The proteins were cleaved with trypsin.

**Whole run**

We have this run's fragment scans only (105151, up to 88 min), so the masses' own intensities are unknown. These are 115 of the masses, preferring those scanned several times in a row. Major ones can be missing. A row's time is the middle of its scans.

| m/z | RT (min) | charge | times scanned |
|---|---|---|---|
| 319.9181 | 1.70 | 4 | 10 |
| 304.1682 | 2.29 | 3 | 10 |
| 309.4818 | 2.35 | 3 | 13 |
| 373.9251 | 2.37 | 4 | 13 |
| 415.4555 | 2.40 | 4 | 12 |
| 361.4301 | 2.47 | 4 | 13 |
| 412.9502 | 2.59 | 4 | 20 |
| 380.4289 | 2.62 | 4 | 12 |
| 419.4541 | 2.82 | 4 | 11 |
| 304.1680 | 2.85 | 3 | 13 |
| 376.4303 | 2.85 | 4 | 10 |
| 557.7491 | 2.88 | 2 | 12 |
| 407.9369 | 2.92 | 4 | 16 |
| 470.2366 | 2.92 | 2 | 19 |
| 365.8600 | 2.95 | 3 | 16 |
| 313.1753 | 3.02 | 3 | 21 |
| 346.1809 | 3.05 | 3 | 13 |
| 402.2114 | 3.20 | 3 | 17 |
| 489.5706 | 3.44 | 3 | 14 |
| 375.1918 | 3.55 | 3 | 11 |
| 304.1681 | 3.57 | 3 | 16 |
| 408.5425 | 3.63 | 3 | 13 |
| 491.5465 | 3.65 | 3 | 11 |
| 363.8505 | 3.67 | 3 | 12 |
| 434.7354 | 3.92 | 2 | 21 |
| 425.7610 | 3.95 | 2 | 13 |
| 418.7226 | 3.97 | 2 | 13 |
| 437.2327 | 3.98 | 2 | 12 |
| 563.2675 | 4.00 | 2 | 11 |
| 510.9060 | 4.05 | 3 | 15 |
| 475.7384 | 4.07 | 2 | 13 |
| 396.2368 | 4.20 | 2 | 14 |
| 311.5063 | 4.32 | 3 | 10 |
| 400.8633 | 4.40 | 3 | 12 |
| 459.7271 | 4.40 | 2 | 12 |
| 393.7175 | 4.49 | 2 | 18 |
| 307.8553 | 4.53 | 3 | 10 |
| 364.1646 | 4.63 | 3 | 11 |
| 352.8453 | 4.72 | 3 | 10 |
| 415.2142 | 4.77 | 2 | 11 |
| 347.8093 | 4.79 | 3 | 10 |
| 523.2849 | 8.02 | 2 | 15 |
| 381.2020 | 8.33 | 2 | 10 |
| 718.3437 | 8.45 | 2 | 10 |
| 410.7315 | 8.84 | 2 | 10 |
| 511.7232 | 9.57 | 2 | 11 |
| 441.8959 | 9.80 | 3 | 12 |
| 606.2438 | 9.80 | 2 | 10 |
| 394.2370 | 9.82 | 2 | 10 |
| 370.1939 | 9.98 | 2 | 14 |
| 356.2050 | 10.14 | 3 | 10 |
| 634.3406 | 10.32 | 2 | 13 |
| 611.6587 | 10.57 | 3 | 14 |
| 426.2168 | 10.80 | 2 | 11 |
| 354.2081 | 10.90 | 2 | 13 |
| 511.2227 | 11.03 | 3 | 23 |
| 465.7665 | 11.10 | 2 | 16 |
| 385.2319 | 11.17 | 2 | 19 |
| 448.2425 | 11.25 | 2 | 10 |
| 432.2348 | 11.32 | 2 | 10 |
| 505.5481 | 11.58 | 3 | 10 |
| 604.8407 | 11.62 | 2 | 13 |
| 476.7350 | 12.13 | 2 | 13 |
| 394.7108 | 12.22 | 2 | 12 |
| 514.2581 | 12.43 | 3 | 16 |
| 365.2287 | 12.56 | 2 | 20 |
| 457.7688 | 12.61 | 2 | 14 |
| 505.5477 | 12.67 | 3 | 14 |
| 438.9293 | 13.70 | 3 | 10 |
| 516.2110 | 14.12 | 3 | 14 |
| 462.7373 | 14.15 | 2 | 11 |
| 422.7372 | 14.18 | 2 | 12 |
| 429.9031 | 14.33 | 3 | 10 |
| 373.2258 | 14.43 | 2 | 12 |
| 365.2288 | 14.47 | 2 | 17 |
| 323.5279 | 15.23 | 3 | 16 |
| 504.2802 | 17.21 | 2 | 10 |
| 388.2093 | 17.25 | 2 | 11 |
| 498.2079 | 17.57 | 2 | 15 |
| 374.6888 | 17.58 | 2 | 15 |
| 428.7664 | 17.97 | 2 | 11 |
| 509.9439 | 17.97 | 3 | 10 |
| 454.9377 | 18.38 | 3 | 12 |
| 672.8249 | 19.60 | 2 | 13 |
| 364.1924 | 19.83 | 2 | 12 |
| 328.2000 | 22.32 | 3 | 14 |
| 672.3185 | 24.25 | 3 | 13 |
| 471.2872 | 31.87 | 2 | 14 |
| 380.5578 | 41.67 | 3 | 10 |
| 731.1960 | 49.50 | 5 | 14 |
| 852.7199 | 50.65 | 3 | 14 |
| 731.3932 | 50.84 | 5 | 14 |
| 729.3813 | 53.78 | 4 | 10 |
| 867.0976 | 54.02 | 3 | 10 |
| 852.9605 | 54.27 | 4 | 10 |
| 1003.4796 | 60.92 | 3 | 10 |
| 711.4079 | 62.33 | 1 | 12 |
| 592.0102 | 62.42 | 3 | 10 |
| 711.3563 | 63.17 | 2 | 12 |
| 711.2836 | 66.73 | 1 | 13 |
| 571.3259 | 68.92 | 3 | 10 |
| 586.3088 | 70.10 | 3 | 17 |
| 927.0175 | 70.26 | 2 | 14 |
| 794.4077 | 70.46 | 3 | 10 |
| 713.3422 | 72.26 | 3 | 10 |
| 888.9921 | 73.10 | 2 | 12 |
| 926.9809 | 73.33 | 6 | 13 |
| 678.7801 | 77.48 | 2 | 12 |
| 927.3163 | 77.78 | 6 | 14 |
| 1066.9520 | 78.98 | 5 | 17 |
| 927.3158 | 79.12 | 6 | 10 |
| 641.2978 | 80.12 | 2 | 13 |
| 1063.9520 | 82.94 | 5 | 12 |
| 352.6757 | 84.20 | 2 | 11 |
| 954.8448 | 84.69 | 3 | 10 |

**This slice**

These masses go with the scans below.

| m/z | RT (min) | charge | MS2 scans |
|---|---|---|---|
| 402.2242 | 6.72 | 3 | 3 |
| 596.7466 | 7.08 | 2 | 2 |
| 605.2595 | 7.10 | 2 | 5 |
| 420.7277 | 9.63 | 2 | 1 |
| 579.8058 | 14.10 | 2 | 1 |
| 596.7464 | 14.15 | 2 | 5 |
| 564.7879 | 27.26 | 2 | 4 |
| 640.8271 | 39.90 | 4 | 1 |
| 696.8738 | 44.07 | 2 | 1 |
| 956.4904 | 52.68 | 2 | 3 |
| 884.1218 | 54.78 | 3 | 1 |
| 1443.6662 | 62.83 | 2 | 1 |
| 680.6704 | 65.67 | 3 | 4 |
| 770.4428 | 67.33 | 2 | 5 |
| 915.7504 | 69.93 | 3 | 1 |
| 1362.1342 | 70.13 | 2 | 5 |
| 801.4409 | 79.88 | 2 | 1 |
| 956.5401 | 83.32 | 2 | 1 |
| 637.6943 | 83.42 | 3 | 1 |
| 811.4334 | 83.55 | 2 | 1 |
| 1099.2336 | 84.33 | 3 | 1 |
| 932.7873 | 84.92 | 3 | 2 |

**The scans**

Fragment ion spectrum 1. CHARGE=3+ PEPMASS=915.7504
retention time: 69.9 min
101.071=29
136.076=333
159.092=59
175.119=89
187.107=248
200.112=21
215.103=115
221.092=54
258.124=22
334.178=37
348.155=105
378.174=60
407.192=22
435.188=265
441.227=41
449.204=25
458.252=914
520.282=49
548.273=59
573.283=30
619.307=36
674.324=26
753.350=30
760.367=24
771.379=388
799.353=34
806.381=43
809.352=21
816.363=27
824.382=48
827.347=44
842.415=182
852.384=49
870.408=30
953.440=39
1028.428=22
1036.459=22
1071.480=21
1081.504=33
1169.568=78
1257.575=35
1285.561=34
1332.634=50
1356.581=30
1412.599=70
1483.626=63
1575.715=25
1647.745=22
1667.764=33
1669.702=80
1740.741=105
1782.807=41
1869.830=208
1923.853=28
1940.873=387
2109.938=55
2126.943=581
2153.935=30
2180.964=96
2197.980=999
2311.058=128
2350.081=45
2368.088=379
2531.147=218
Ion assignments: no ion series assigned
Interpretation: unknown

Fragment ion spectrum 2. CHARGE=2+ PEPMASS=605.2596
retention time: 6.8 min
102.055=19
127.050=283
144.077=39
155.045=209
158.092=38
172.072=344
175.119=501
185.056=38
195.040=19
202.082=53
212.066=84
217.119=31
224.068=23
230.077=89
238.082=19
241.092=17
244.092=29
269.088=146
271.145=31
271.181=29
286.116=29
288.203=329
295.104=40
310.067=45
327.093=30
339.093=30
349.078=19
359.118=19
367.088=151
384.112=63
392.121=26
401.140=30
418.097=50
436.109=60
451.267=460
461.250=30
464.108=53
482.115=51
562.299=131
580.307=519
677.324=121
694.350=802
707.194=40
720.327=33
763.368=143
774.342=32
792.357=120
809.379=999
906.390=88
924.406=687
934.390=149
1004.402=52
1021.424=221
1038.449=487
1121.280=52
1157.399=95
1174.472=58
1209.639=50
Ion assignments:
mz,ion
102.055,imm. E
144.077,a2
155.045,b2-NH3
158.092,y1-NH3
172.072,b2
175.119,y1
202.082,internal ND-CO
230.077,internal ND
244.092,internal NE
269.088,b3-NH3
286.116,b3
288.203,y2
359.118,internal DNE
384.112,b4-NH3
401.140,b4
451.267,y3
562.299,y4-H2O
580.307,y4
677.324,y5-NH3
694.350,y5
792.357,y6-NH3
809.379,y6
906.390,y7-H2O
924.406,y7
1021.424,y8-NH3
1038.449,y8
Interpretation: GNNDDNEYLR, near certain

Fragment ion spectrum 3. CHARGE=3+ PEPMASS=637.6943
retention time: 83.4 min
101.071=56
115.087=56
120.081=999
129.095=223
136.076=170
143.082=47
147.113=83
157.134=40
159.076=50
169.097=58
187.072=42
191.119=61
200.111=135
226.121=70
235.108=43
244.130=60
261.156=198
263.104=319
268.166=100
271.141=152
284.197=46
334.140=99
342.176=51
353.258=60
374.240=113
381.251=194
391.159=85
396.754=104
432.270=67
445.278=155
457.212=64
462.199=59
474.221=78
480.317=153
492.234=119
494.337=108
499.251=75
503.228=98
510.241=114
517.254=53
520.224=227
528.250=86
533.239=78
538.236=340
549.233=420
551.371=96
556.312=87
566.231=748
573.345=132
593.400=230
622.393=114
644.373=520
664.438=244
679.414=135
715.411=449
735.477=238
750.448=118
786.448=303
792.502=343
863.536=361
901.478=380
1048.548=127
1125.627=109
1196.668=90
Ion assignments:
mz,ion
101.071,imm. Q
115.087,internal AA-CO
120.081,imm. F
143.082,internal AA
147.113,y1
159.076,internal DA-CO
169.097,internal PA
187.072,internal DA
235.108,internal FD-CO
244.130,y2-NH3
261.156,y2
263.104,internal FD
268.166,internal PAV
271.141,internal AAQ
284.197,internal AVL
334.140,internal AFD
342.176,internal AAAQ
353.258,a4
374.240,y3
381.251,b4
391.159,internal GAFD
445.278,y4
480.317,internal PAVLV
494.337,b5
556.312,y5-NH3
593.400,b6
644.373,y6
664.438,b7
715.411,y7
735.477,b8
786.448,y8
792.502,b9
863.536,b10
901.478,y9
1048.548,y10
1125.627,b12
1196.668,b13
Interpretation: LPAVLVAAGAFDAAAQALNK, near certain

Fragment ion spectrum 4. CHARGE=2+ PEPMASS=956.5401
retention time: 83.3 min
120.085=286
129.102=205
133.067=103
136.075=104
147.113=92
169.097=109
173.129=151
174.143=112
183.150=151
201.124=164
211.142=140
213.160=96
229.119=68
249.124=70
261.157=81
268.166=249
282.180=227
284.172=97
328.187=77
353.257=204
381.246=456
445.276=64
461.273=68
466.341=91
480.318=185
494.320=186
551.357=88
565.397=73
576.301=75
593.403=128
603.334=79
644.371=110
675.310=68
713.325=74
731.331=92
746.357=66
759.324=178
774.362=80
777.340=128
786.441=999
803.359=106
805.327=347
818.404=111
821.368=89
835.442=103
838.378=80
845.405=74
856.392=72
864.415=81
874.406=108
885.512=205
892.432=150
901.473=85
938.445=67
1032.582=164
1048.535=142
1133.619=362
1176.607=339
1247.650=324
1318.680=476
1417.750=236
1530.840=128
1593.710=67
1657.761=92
Ion assignments:
mz,ion
129.102,y1-H2O
147.113,y1
169.097,internal PA
183.150,a2
211.142,b2
213.160,internal VL
261.157,y2
268.166,internal PAV
282.180,b3
353.257,a4
381.246,b4
445.276,y4
480.318,internal PAVLV
551.357,internal PAVLVA
593.403,b6
644.371,y6
786.441,y8
901.473,y9
1048.535,y10
1176.607,y12
1247.650,y13
1318.680,y14
1417.750,y15
1530.840,y16
Interpretation: LPAVLVAAGAFDAAAQALNK as its M+1 isotope, near certain

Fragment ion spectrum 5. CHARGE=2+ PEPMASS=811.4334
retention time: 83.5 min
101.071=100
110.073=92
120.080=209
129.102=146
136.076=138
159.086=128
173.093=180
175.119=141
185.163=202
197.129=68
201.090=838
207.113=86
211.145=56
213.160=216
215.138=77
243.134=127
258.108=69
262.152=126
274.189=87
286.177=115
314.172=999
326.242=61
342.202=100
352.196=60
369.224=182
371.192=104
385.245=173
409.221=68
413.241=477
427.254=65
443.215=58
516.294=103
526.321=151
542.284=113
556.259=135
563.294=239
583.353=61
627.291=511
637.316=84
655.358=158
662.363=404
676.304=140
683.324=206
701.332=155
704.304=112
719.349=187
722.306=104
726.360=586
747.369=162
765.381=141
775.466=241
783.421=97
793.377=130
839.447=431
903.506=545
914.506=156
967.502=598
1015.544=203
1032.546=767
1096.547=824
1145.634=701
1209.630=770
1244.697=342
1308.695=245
Ion assignments:
mz,ion
101.071,imm. Q
120.080,imm. F
173.093,a2
175.119,y1
201.090,b2
213.160,internal IV
215.138,internal EI-CO
243.134,internal EI
258.108,internal EQ
262.152,y2
286.177,a3
314.172,b3
326.242,internal IVL
342.202,internal EIV
371.192,internal LEQ
385.245,a4
409.221,y3
413.241,b4
526.321,b5
556.259,y4
563.294,y5-CH4SO
627.291,y5
655.358,b6
662.363,y6-CH4SO
726.360,y6
783.421,b7
839.447,y7
903.506,y8-CH4SO
967.502,y8
1032.546,y9-CH4SO
1096.547,y9
1145.634,y10-CH4SO
1209.630,y10
1244.697,y11-CH4SO
1308.695,y11
Interpretation: AEIVLEQIVAM[Oxidation]FSR, near certain

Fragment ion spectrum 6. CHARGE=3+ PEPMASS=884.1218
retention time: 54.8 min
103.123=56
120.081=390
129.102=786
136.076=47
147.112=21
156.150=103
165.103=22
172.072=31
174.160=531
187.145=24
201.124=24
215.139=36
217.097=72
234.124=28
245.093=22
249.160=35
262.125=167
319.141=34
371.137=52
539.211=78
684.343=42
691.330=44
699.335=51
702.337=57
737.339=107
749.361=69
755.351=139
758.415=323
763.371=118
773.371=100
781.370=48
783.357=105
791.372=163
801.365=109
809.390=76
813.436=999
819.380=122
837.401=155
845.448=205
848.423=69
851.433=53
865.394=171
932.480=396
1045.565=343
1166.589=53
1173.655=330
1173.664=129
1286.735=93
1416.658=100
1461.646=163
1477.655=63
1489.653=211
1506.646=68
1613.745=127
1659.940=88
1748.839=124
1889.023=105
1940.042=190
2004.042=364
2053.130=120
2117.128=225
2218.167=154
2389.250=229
Ion assignments:
mz,ion
120.081,imm. F
234.124,a2
245.093,b2-NH3
319.141,b3
758.415,y7
845.448,y8
851.433,b15-NH3^2
932.480,y9
1045.565,y10
1173.655,y11
1286.735,y12
1659.940,y15
1889.023,y17
1940.042,y18-CH4SO
2004.042,y18
2053.130,y19-CH4SO
2117.128,y19
2218.167,y20
Interpretation: FNGNTLDNDIM[Oxidation]LIKLSSPATLNSR, near certain

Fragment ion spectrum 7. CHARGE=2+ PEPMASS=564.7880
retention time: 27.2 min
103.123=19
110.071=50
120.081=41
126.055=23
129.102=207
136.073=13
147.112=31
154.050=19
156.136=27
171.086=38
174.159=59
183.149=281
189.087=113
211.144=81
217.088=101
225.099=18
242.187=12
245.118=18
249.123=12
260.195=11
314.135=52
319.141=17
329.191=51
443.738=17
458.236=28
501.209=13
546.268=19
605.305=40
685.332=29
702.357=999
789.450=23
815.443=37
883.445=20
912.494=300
Ion assignments:
mz,ion
120.081,imm. F
183.149,internal PI-CO
189.087,a2
211.144,internal PI
314.135,b3
329.191,y3
458.236,y4
605.305,y5
685.332,y6-NH3
702.357,y6
815.443,y7
912.494,y8
Interpretation: SEPIPFEGPR, near certain

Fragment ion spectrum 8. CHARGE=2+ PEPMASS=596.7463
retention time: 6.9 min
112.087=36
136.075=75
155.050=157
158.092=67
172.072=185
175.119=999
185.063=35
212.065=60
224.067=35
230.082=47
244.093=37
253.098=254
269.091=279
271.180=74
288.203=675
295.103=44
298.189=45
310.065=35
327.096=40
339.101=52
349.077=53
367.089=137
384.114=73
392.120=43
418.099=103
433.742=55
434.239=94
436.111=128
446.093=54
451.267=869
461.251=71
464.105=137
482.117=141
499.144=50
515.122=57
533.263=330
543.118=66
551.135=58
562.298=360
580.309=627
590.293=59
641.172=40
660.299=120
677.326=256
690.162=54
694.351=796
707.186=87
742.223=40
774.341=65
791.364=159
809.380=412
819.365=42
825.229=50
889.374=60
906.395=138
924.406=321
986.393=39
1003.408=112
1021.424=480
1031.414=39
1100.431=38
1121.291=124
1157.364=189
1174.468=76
Compared with scan 2, this peptide measures about 17.03 Da lighter. The peaks in common include scan 2's b2, y1, y2, y3, y4, y5, y6 and y7. Shifted by that mass: scan 2's b3 to 269.091, b4 to 384.114, y8 to 1021.424.
Ion assignments:
mz,ion
112.087,imm. R-NH3
136.075,imm. Y
158.092,y1-NH3
172.072,b2
175.119,y1
212.065,internal NN[Ammonia-loss]
244.093,internal NE
269.091,b3
271.180,y2-NH3
288.203,y2
327.096,internal NN[Ammonia-loss]D
367.089,b4-NH3
384.114,b4
434.239,y3-NH3
451.267,y3
482.117,b5-NH3
499.144,b5
562.298,y4-H2O
580.309,y4
677.326,y5-NH3
694.351,y5
742.223,b7
791.364,y6-H2O
809.380,y6
906.395,y7-H2O
924.406,y7
1003.408,y8-H2O
1021.424,y8
Interpretation: GNN[Ammonia-loss]DDNEYLR, very likely

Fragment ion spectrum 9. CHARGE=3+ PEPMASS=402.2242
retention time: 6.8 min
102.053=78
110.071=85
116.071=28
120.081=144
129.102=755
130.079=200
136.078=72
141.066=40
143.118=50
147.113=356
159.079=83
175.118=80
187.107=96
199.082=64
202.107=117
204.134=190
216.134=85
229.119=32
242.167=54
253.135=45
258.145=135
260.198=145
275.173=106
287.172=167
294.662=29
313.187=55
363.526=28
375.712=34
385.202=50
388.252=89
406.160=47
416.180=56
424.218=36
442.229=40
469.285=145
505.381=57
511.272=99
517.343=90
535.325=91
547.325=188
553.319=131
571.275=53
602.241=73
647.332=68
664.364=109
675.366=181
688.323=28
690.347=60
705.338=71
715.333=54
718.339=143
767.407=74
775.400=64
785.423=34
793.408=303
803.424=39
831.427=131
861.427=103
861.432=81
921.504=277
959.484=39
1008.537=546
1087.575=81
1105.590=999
Ion assignments:
mz,ion
120.081,imm. F
129.102,y1-H2O
147.113,y1
216.134,internal SK
258.145,y2-NH3
275.173,y2
313.187,internal PSK
388.252,y3
406.160,internal EEF
442.229,internal PSKE
535.325,y4
571.275,internal PSKEE
647.332,y5-NH3
664.364,y5
718.339,internal PSKEEF
775.400,y6-H2O
793.408,y6
921.504,y7
1008.537,y8
1087.575,y9-H2O
1105.590,y9
Interpretation: VPSKEEFIQK, near certain

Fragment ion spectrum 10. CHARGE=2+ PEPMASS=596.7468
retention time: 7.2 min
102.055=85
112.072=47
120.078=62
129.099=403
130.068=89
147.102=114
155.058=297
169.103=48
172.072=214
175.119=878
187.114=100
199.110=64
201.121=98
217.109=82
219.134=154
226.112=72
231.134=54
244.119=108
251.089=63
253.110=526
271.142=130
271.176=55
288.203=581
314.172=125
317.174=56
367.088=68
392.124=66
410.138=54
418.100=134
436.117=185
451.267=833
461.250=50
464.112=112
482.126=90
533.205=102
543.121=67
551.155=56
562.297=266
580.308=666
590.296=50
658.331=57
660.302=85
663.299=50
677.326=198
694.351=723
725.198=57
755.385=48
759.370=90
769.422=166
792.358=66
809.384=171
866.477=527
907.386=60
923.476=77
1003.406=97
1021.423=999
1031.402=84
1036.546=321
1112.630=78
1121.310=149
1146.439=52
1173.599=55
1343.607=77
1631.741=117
Ion assignments: no ion series assigned
Interpretation: not identified

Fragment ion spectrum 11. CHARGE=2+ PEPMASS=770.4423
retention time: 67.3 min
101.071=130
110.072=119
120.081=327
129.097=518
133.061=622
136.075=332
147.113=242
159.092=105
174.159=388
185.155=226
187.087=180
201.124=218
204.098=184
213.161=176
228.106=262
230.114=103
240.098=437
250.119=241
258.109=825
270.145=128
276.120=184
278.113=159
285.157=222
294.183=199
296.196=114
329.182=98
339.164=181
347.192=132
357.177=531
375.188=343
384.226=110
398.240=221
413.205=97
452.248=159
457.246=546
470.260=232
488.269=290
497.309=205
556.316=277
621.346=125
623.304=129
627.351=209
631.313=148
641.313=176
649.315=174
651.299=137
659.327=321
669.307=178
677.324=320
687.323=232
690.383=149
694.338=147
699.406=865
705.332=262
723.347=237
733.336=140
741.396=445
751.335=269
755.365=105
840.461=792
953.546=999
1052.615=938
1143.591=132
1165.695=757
Ion assignments:
mz,ion
120.081,imm. F
136.075,imm. Y
147.113,y1
201.124,internal TV
213.161,internal VL
258.109,b3-H2O
276.120,b3
285.157,internal VNA
294.183,y2
347.192,a4
357.177,b4-H2O
375.188,b4
384.226,internal VNAV
398.240,internal LVNA
457.246,y3
470.260,b5-H2O
488.269,b5
556.316,y4
627.351,y5
741.396,y6
840.461,y7
953.546,y8
1052.615,y9
1165.695,y10
Interpretation: SSTVLVLVNAVYFK, near certain

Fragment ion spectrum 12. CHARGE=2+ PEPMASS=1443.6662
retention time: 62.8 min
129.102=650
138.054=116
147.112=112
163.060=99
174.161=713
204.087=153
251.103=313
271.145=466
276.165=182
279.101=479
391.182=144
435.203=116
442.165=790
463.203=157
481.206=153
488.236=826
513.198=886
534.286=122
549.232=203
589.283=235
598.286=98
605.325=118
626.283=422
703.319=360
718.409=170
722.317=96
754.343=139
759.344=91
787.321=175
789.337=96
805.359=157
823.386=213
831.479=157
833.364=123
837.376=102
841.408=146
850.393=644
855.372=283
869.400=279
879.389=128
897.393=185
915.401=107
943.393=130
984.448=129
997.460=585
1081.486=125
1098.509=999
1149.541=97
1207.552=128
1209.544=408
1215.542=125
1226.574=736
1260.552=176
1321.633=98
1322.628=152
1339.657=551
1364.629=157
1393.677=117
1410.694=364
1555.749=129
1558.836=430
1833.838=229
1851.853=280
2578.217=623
Ion assignments:
mz,ion
251.103,a2
279.101,b2
442.165,b3
513.198,b4
626.283,b5
754.343,b6
837.376,b7-H2O
855.372,b7
984.448,b8-H2O
1149.541,b9
1364.629,b11
2578.217,b23-H2O
Interpretation: DYYALQTFFNTDPTYGSALGIAWASN, toss-up

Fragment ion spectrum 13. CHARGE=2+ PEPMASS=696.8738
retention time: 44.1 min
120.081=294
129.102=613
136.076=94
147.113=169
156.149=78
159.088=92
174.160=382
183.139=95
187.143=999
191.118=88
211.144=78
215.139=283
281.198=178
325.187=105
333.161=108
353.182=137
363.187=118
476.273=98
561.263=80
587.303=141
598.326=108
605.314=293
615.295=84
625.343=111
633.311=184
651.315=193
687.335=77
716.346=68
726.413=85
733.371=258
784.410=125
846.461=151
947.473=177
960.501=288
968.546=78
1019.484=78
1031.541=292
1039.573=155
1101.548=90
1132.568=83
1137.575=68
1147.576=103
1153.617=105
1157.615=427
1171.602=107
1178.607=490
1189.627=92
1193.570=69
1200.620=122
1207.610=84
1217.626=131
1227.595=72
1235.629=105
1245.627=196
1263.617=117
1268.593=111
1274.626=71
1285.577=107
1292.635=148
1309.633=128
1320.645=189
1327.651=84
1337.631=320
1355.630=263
Ion assignments:
mz,ion
120.081,imm. F
129.102,y1-H2O
147.113,y1
187.143,a2
215.139,b2
363.187,y3
476.273,y4
587.303,y5-H2O
605.314,y5
716.346,y6-NH3
733.371,y6
846.461,y7
960.501,y8
1031.541,y9
1178.607,y10
Interpretation: TIFANIQEISEK, near certain

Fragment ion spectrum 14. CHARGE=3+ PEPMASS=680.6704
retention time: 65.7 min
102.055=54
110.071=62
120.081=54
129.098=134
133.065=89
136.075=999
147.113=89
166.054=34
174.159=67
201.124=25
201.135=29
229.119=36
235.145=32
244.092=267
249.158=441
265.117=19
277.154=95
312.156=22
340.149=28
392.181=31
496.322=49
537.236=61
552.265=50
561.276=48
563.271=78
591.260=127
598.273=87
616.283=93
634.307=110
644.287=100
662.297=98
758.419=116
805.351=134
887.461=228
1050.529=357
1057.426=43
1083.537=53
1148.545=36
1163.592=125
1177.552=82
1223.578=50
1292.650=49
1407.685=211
Ion assignments:
mz,ion
102.055,imm. E
110.071,imm. H
120.081,imm. F
136.075,imm. Y
147.113,y1
201.124,internal LD-CO
229.119,internal LD
244.092,internal DQ
249.158,a2
277.154,b2
392.181,b3
496.322,y4
758.419,y6
887.461,y7
1050.529,y8
1292.650,y10
1407.685,y11
Interpretation: YLDQIDELYEDFHIVK, near certain

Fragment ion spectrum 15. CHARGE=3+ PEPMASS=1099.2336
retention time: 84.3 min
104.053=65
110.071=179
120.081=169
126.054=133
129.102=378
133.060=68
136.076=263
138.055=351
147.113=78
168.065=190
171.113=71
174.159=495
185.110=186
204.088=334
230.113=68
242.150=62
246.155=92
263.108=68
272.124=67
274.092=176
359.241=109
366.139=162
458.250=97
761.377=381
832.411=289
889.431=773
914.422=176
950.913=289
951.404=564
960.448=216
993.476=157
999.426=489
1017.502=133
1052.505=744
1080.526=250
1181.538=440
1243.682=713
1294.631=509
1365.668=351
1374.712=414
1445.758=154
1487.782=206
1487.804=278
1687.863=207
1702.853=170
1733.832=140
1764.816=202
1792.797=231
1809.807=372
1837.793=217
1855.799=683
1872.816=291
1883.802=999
Ion assignments:
mz,ion
104.053,imm. M
110.071,imm. H
136.076,imm. Y
230.113,internal ASA
242.150,internal LGA
246.155,y2
272.124,internal AEA
359.241,y3
761.377,y7
832.411,y8
889.431,y9
1017.502,y20-NH3^2
1052.505,y10
1181.538,y11
1243.682,b13
1294.631,y12
1365.668,y13
1374.712,b14
1487.804,b15
1687.863,b17
Interpretation: LLGAHIIGPNAGEMIAEAGLALEYGASAEDIAR as its M+2 isotope, very likely

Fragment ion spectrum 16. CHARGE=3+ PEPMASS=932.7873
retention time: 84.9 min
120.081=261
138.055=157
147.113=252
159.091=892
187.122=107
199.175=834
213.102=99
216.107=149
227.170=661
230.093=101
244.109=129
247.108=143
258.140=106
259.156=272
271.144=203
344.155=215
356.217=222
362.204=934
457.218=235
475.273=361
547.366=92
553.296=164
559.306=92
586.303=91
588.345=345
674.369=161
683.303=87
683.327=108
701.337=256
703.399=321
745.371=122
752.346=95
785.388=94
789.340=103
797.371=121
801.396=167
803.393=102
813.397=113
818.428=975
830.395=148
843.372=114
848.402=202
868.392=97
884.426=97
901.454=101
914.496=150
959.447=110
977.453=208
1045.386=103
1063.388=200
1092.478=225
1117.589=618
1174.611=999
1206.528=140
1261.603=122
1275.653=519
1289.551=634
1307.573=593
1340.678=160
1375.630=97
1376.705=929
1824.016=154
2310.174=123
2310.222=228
Ion assignments:
mz,ion
120.081,imm. F
147.113,y1
159.091,imm. W
244.109,internal GW
258.140,y2-NH3
356.217,b3
362.204,y3
559.306,y9^2
586.303,b5
683.327,b6-H2O
701.337,b6
703.399,y6
801.396,y7-NH3
818.428,y7
830.395,b7-H2O
848.402,b7
901.454,y16-H2O^2
914.496,y8-NH3
959.447,b8-H2O
977.453,b8
1092.478,b9
1117.589,y9
1174.611,y10
1206.528,b10
1275.653,y11
1289.551,b11-H2O
1307.573,b11
1376.705,y12
Interpretation: LLETEDFEDNTITTGWLDDLISQK, near certain

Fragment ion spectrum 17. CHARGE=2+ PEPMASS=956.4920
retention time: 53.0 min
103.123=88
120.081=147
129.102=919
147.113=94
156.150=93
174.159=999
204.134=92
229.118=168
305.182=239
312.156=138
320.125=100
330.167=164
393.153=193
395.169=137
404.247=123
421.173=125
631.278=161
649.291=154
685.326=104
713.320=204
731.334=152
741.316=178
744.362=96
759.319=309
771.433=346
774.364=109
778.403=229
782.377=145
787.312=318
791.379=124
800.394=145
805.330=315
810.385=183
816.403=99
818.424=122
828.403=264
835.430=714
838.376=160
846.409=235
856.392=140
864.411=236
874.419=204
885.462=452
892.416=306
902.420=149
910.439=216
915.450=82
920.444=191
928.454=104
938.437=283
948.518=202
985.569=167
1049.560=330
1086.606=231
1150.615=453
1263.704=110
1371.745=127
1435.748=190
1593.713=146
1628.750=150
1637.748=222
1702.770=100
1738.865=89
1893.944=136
Ion assignments:
mz,ion
120.081,imm. F
129.102,y1-H2O
147.113,y1
204.134,y2
229.118,b2
305.182,y3
312.156,b3-H2O
320.125,internal FGD
330.167,b3
404.247,y4
421.173,internal DTFG
631.278,b6-H2O
649.291,b6
744.362,b7-H2O
771.433,y9-CH4SO
778.403,y8
835.430,y9
948.518,y10
985.569,y11-CH4SO
1049.560,y11
1150.615,y12
1263.704,y13
1371.745,y15-CH4SO
1435.748,y15
Interpretation: IDTFGDLTTIGGAM[Oxidation]VVTGK, near certain

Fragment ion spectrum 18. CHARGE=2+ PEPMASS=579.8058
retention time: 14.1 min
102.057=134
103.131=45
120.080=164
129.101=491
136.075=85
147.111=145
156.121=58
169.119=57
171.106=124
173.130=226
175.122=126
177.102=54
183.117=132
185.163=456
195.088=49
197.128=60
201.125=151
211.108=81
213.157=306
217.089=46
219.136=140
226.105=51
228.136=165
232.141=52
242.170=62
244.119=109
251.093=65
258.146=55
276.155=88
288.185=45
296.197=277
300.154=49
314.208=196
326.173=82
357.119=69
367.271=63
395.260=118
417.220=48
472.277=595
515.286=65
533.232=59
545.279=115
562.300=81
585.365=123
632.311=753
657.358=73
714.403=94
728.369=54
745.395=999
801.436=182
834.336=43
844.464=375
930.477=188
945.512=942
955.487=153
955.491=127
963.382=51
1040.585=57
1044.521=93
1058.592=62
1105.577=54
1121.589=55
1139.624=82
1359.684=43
Ion assignments:
mz,ion
129.101,y1-H2O
147.111,y1
211.108,b2-NH3
228.136,b2
258.146,y2-H2O
276.155,y2
472.277,y4
585.365,y5
714.403,y6
801.436,y7
930.477,y8
1044.521,y9
Interpretation: LNESEIPVEK as its M+1 isotope, near certain

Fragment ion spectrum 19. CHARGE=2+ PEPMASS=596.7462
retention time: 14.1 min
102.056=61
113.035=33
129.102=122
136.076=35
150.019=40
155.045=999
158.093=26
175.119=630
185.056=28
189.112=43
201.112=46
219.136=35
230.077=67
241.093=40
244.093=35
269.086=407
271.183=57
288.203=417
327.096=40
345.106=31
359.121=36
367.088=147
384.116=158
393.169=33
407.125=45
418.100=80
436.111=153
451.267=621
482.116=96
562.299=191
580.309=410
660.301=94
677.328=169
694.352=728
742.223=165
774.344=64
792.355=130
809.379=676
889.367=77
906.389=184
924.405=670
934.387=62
The same precursor as scan 8, but 7 min later. A modification may sit on another residue here, which would move the fragments between the two sites. The peaks in common include that scan's b7, y1, y2, y3, y4, y5, y6 and y7.
Ion assignments:
mz,ion
102.056,imm. E
136.076,imm. Y
155.045,b2
158.093,y1-NH3
175.119,y1
230.077,internal ND
241.093,a3
244.093,internal NE
269.086,b3
288.203,y2
327.096,internal N[Ammonia-loss]ND
345.106,internal NDD
359.121,internal DNE
367.088,b4-NH3
384.116,b4
451.267,y3
482.116,b5-NH3
562.299,y4-H2O
580.309,y4
677.328,y5-NH3
694.352,y5
742.223,b7
792.355,y6-NH3
809.379,y6
906.389,y7-H2O
924.405,y7
Interpretation: GN[Ammonia-loss]NDDNEYLR, likely; alternatively GNN[Ammonia-loss]DDNEYLR, long shot

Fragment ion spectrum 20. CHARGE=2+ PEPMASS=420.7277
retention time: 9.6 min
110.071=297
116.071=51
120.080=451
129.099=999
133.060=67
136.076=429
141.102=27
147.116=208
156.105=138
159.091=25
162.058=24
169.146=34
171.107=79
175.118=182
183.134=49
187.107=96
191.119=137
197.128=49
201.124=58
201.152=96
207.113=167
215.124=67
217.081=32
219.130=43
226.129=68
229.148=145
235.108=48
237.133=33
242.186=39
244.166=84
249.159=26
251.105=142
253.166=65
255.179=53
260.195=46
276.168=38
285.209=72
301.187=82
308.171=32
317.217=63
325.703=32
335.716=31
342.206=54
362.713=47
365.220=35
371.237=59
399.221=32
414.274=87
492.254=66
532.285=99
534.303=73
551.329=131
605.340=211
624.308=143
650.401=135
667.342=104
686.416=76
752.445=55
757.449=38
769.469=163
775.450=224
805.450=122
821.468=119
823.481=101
Ion assignments:
mz,ion
116.071,y1
136.076,imm. Y
207.113,a2
235.108,b2
371.237,y3
534.303,y4
605.340,y5
Interpretation: AYAYVRP as its M+1 isotope, toss-up

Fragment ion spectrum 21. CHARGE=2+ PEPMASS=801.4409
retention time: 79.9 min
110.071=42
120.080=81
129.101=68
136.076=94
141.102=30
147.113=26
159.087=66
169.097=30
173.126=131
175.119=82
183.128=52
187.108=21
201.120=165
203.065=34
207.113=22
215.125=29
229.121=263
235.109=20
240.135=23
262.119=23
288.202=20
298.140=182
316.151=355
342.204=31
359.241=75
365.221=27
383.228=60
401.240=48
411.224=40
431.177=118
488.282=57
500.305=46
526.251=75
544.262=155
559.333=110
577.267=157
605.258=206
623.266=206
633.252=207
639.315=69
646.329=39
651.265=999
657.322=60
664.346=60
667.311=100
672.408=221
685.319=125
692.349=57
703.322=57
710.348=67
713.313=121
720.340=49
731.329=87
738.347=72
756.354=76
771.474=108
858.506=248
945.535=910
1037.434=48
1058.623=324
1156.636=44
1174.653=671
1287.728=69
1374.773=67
Ion assignments:
mz,ion
169.097,internal SV-H2O
175.119,y1
187.108,internal SV
201.120,a2
203.065,internal DS
229.121,b2
288.202,y2
298.140,b3-H2O
316.151,b3
342.204,internal IDI
359.241,y3
411.224,b4-H2O
431.177,internal DSID
488.282,y4
526.251,b5-H2O
544.262,b5
672.408,y6
771.474,y7
858.506,y8
945.535,y9
1058.623,y10
1156.636,y11-NH3
Interpretation: LDSIDISSVLAEAIR, near certain

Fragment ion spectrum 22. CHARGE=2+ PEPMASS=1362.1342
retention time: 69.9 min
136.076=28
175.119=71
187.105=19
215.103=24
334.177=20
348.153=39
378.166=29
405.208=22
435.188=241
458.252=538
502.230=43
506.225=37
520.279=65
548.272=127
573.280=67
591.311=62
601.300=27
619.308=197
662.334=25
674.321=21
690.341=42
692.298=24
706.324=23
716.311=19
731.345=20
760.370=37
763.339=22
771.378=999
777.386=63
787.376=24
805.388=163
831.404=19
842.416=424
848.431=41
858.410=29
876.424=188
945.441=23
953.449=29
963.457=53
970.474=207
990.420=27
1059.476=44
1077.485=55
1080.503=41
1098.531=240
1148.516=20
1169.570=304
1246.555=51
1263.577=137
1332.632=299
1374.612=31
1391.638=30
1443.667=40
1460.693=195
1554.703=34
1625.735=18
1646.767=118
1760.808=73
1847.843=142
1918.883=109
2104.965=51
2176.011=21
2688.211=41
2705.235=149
Ion assignments:
mz,ion
136.076,imm. Y
175.119,y1
187.105,a2
215.103,b2
334.177,internal YGI
378.166,b3
435.188,b4
458.252,y3
520.279,a5
548.272,b5
573.280,y4
591.311,a6
601.300,b6-H2O
619.308,b6
674.321,y5
771.378,y6
787.376,b7-H2O
805.388,b7
842.416,y7
848.431,a8
858.410,b8-H2O
876.424,b8
945.441,b9-H2O
953.449,y8-NH3
963.457,b9
970.474,y8
1098.531,y9
1169.570,y10
1246.555,b11-NH3
1263.577,b11
1332.632,y11
1374.612,b12-NH3
1391.638,b12
1443.667,y12-NH3
1460.693,y12
1554.703,b13
1625.735,b14
1646.767,y13
1760.808,y14
1847.843,y15
1918.883,y16
2104.965,y17
2176.011,y18
Interpretation: DVYGIAWASNWQYAQQAPTDPWR, near certain

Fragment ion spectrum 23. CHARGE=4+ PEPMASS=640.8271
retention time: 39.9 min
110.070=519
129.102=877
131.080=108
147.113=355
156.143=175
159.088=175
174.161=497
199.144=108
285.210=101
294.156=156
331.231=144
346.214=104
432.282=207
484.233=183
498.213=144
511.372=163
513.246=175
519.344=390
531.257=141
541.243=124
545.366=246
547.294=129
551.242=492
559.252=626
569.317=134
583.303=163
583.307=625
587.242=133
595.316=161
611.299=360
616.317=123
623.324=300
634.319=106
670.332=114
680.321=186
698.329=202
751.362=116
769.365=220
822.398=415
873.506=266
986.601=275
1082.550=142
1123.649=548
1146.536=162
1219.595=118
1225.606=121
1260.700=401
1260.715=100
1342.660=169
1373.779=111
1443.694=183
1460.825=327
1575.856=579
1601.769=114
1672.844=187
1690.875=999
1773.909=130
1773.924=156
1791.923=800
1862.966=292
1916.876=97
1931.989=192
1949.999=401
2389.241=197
Ion assignments:
mz,ion
110.070,imm. H
129.102,a2
147.113,y1
294.156,b3
331.231,y3
432.282,y4
498.213,b5
545.366,y5
583.303,a6
611.299,b6
670.332,a7
680.321,b7-H2O
698.329,b7
751.362,b8-H2O
769.365,b8
873.506,y8
986.601,y9
1123.649,y10
1260.700,y11
1373.779,y12
1460.825,y13
1575.856,y14
1690.875,y15
1773.909,y16-H2O
1791.923,y16
1862.966,y17
1916.876,b18
1931.989,y18-H2O
1949.999,y18
Interpretation: VGHM[Oxidation]GISATDDSLHHIDNVLTAIK, near certain

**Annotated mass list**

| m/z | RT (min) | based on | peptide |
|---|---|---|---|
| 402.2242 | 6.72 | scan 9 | VPSKEEFIQK |
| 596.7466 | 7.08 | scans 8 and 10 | GNN[Ammonia-loss]DDNEYLR |
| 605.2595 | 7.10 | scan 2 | GNNDDNEYLR |
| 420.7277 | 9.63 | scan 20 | AYAYVRP as its M+1 isotope (uncertain) |
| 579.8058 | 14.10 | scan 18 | LNESEIPVEK as its M+1 isotope |
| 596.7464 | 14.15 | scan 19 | GN[Ammonia-loss]NDDNEYLR (uncertain) |
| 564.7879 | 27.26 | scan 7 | SEPIPFEGPR |
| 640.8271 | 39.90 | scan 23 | VGHM[Oxidation]GISATDDSLHHIDNVLTAIK |
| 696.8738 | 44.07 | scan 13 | TIFANIQEISEK |
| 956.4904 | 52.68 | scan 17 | IDTFGDLTTIGGAM[Oxidation]VVTGK |
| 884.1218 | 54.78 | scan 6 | FNGNTLDNDIM[Oxidation]LIKLSSPATLNSR |
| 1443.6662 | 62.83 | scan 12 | DYYALQTFFNTDPTYGSALGIAWASN (uncertain) |
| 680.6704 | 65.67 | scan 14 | YLDQIDELYEDFHIVK |
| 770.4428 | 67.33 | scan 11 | SSTVLVLVNAVYFK |
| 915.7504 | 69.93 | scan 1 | unknown |
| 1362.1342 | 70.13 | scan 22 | DVYGIAWASNWQYAQQAPTDPWR |
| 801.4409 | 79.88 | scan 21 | LDSIDISSVLAEAIR |
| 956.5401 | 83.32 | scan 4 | LPAVLVAAGAFDAAAQALNK as its M+1 isotope |
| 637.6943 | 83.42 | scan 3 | LPAVLVAAGAFDAAAQALNK |
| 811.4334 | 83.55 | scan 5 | AEIVLEQIVAM[Oxidation]FSR |
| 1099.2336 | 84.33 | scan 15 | LLGAHIIGPNAGEMIAEAGLALEYGASAEDIAR as its M+2 isotope |
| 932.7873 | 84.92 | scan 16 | LLETEDFEDNTITTGWLDDLISQK |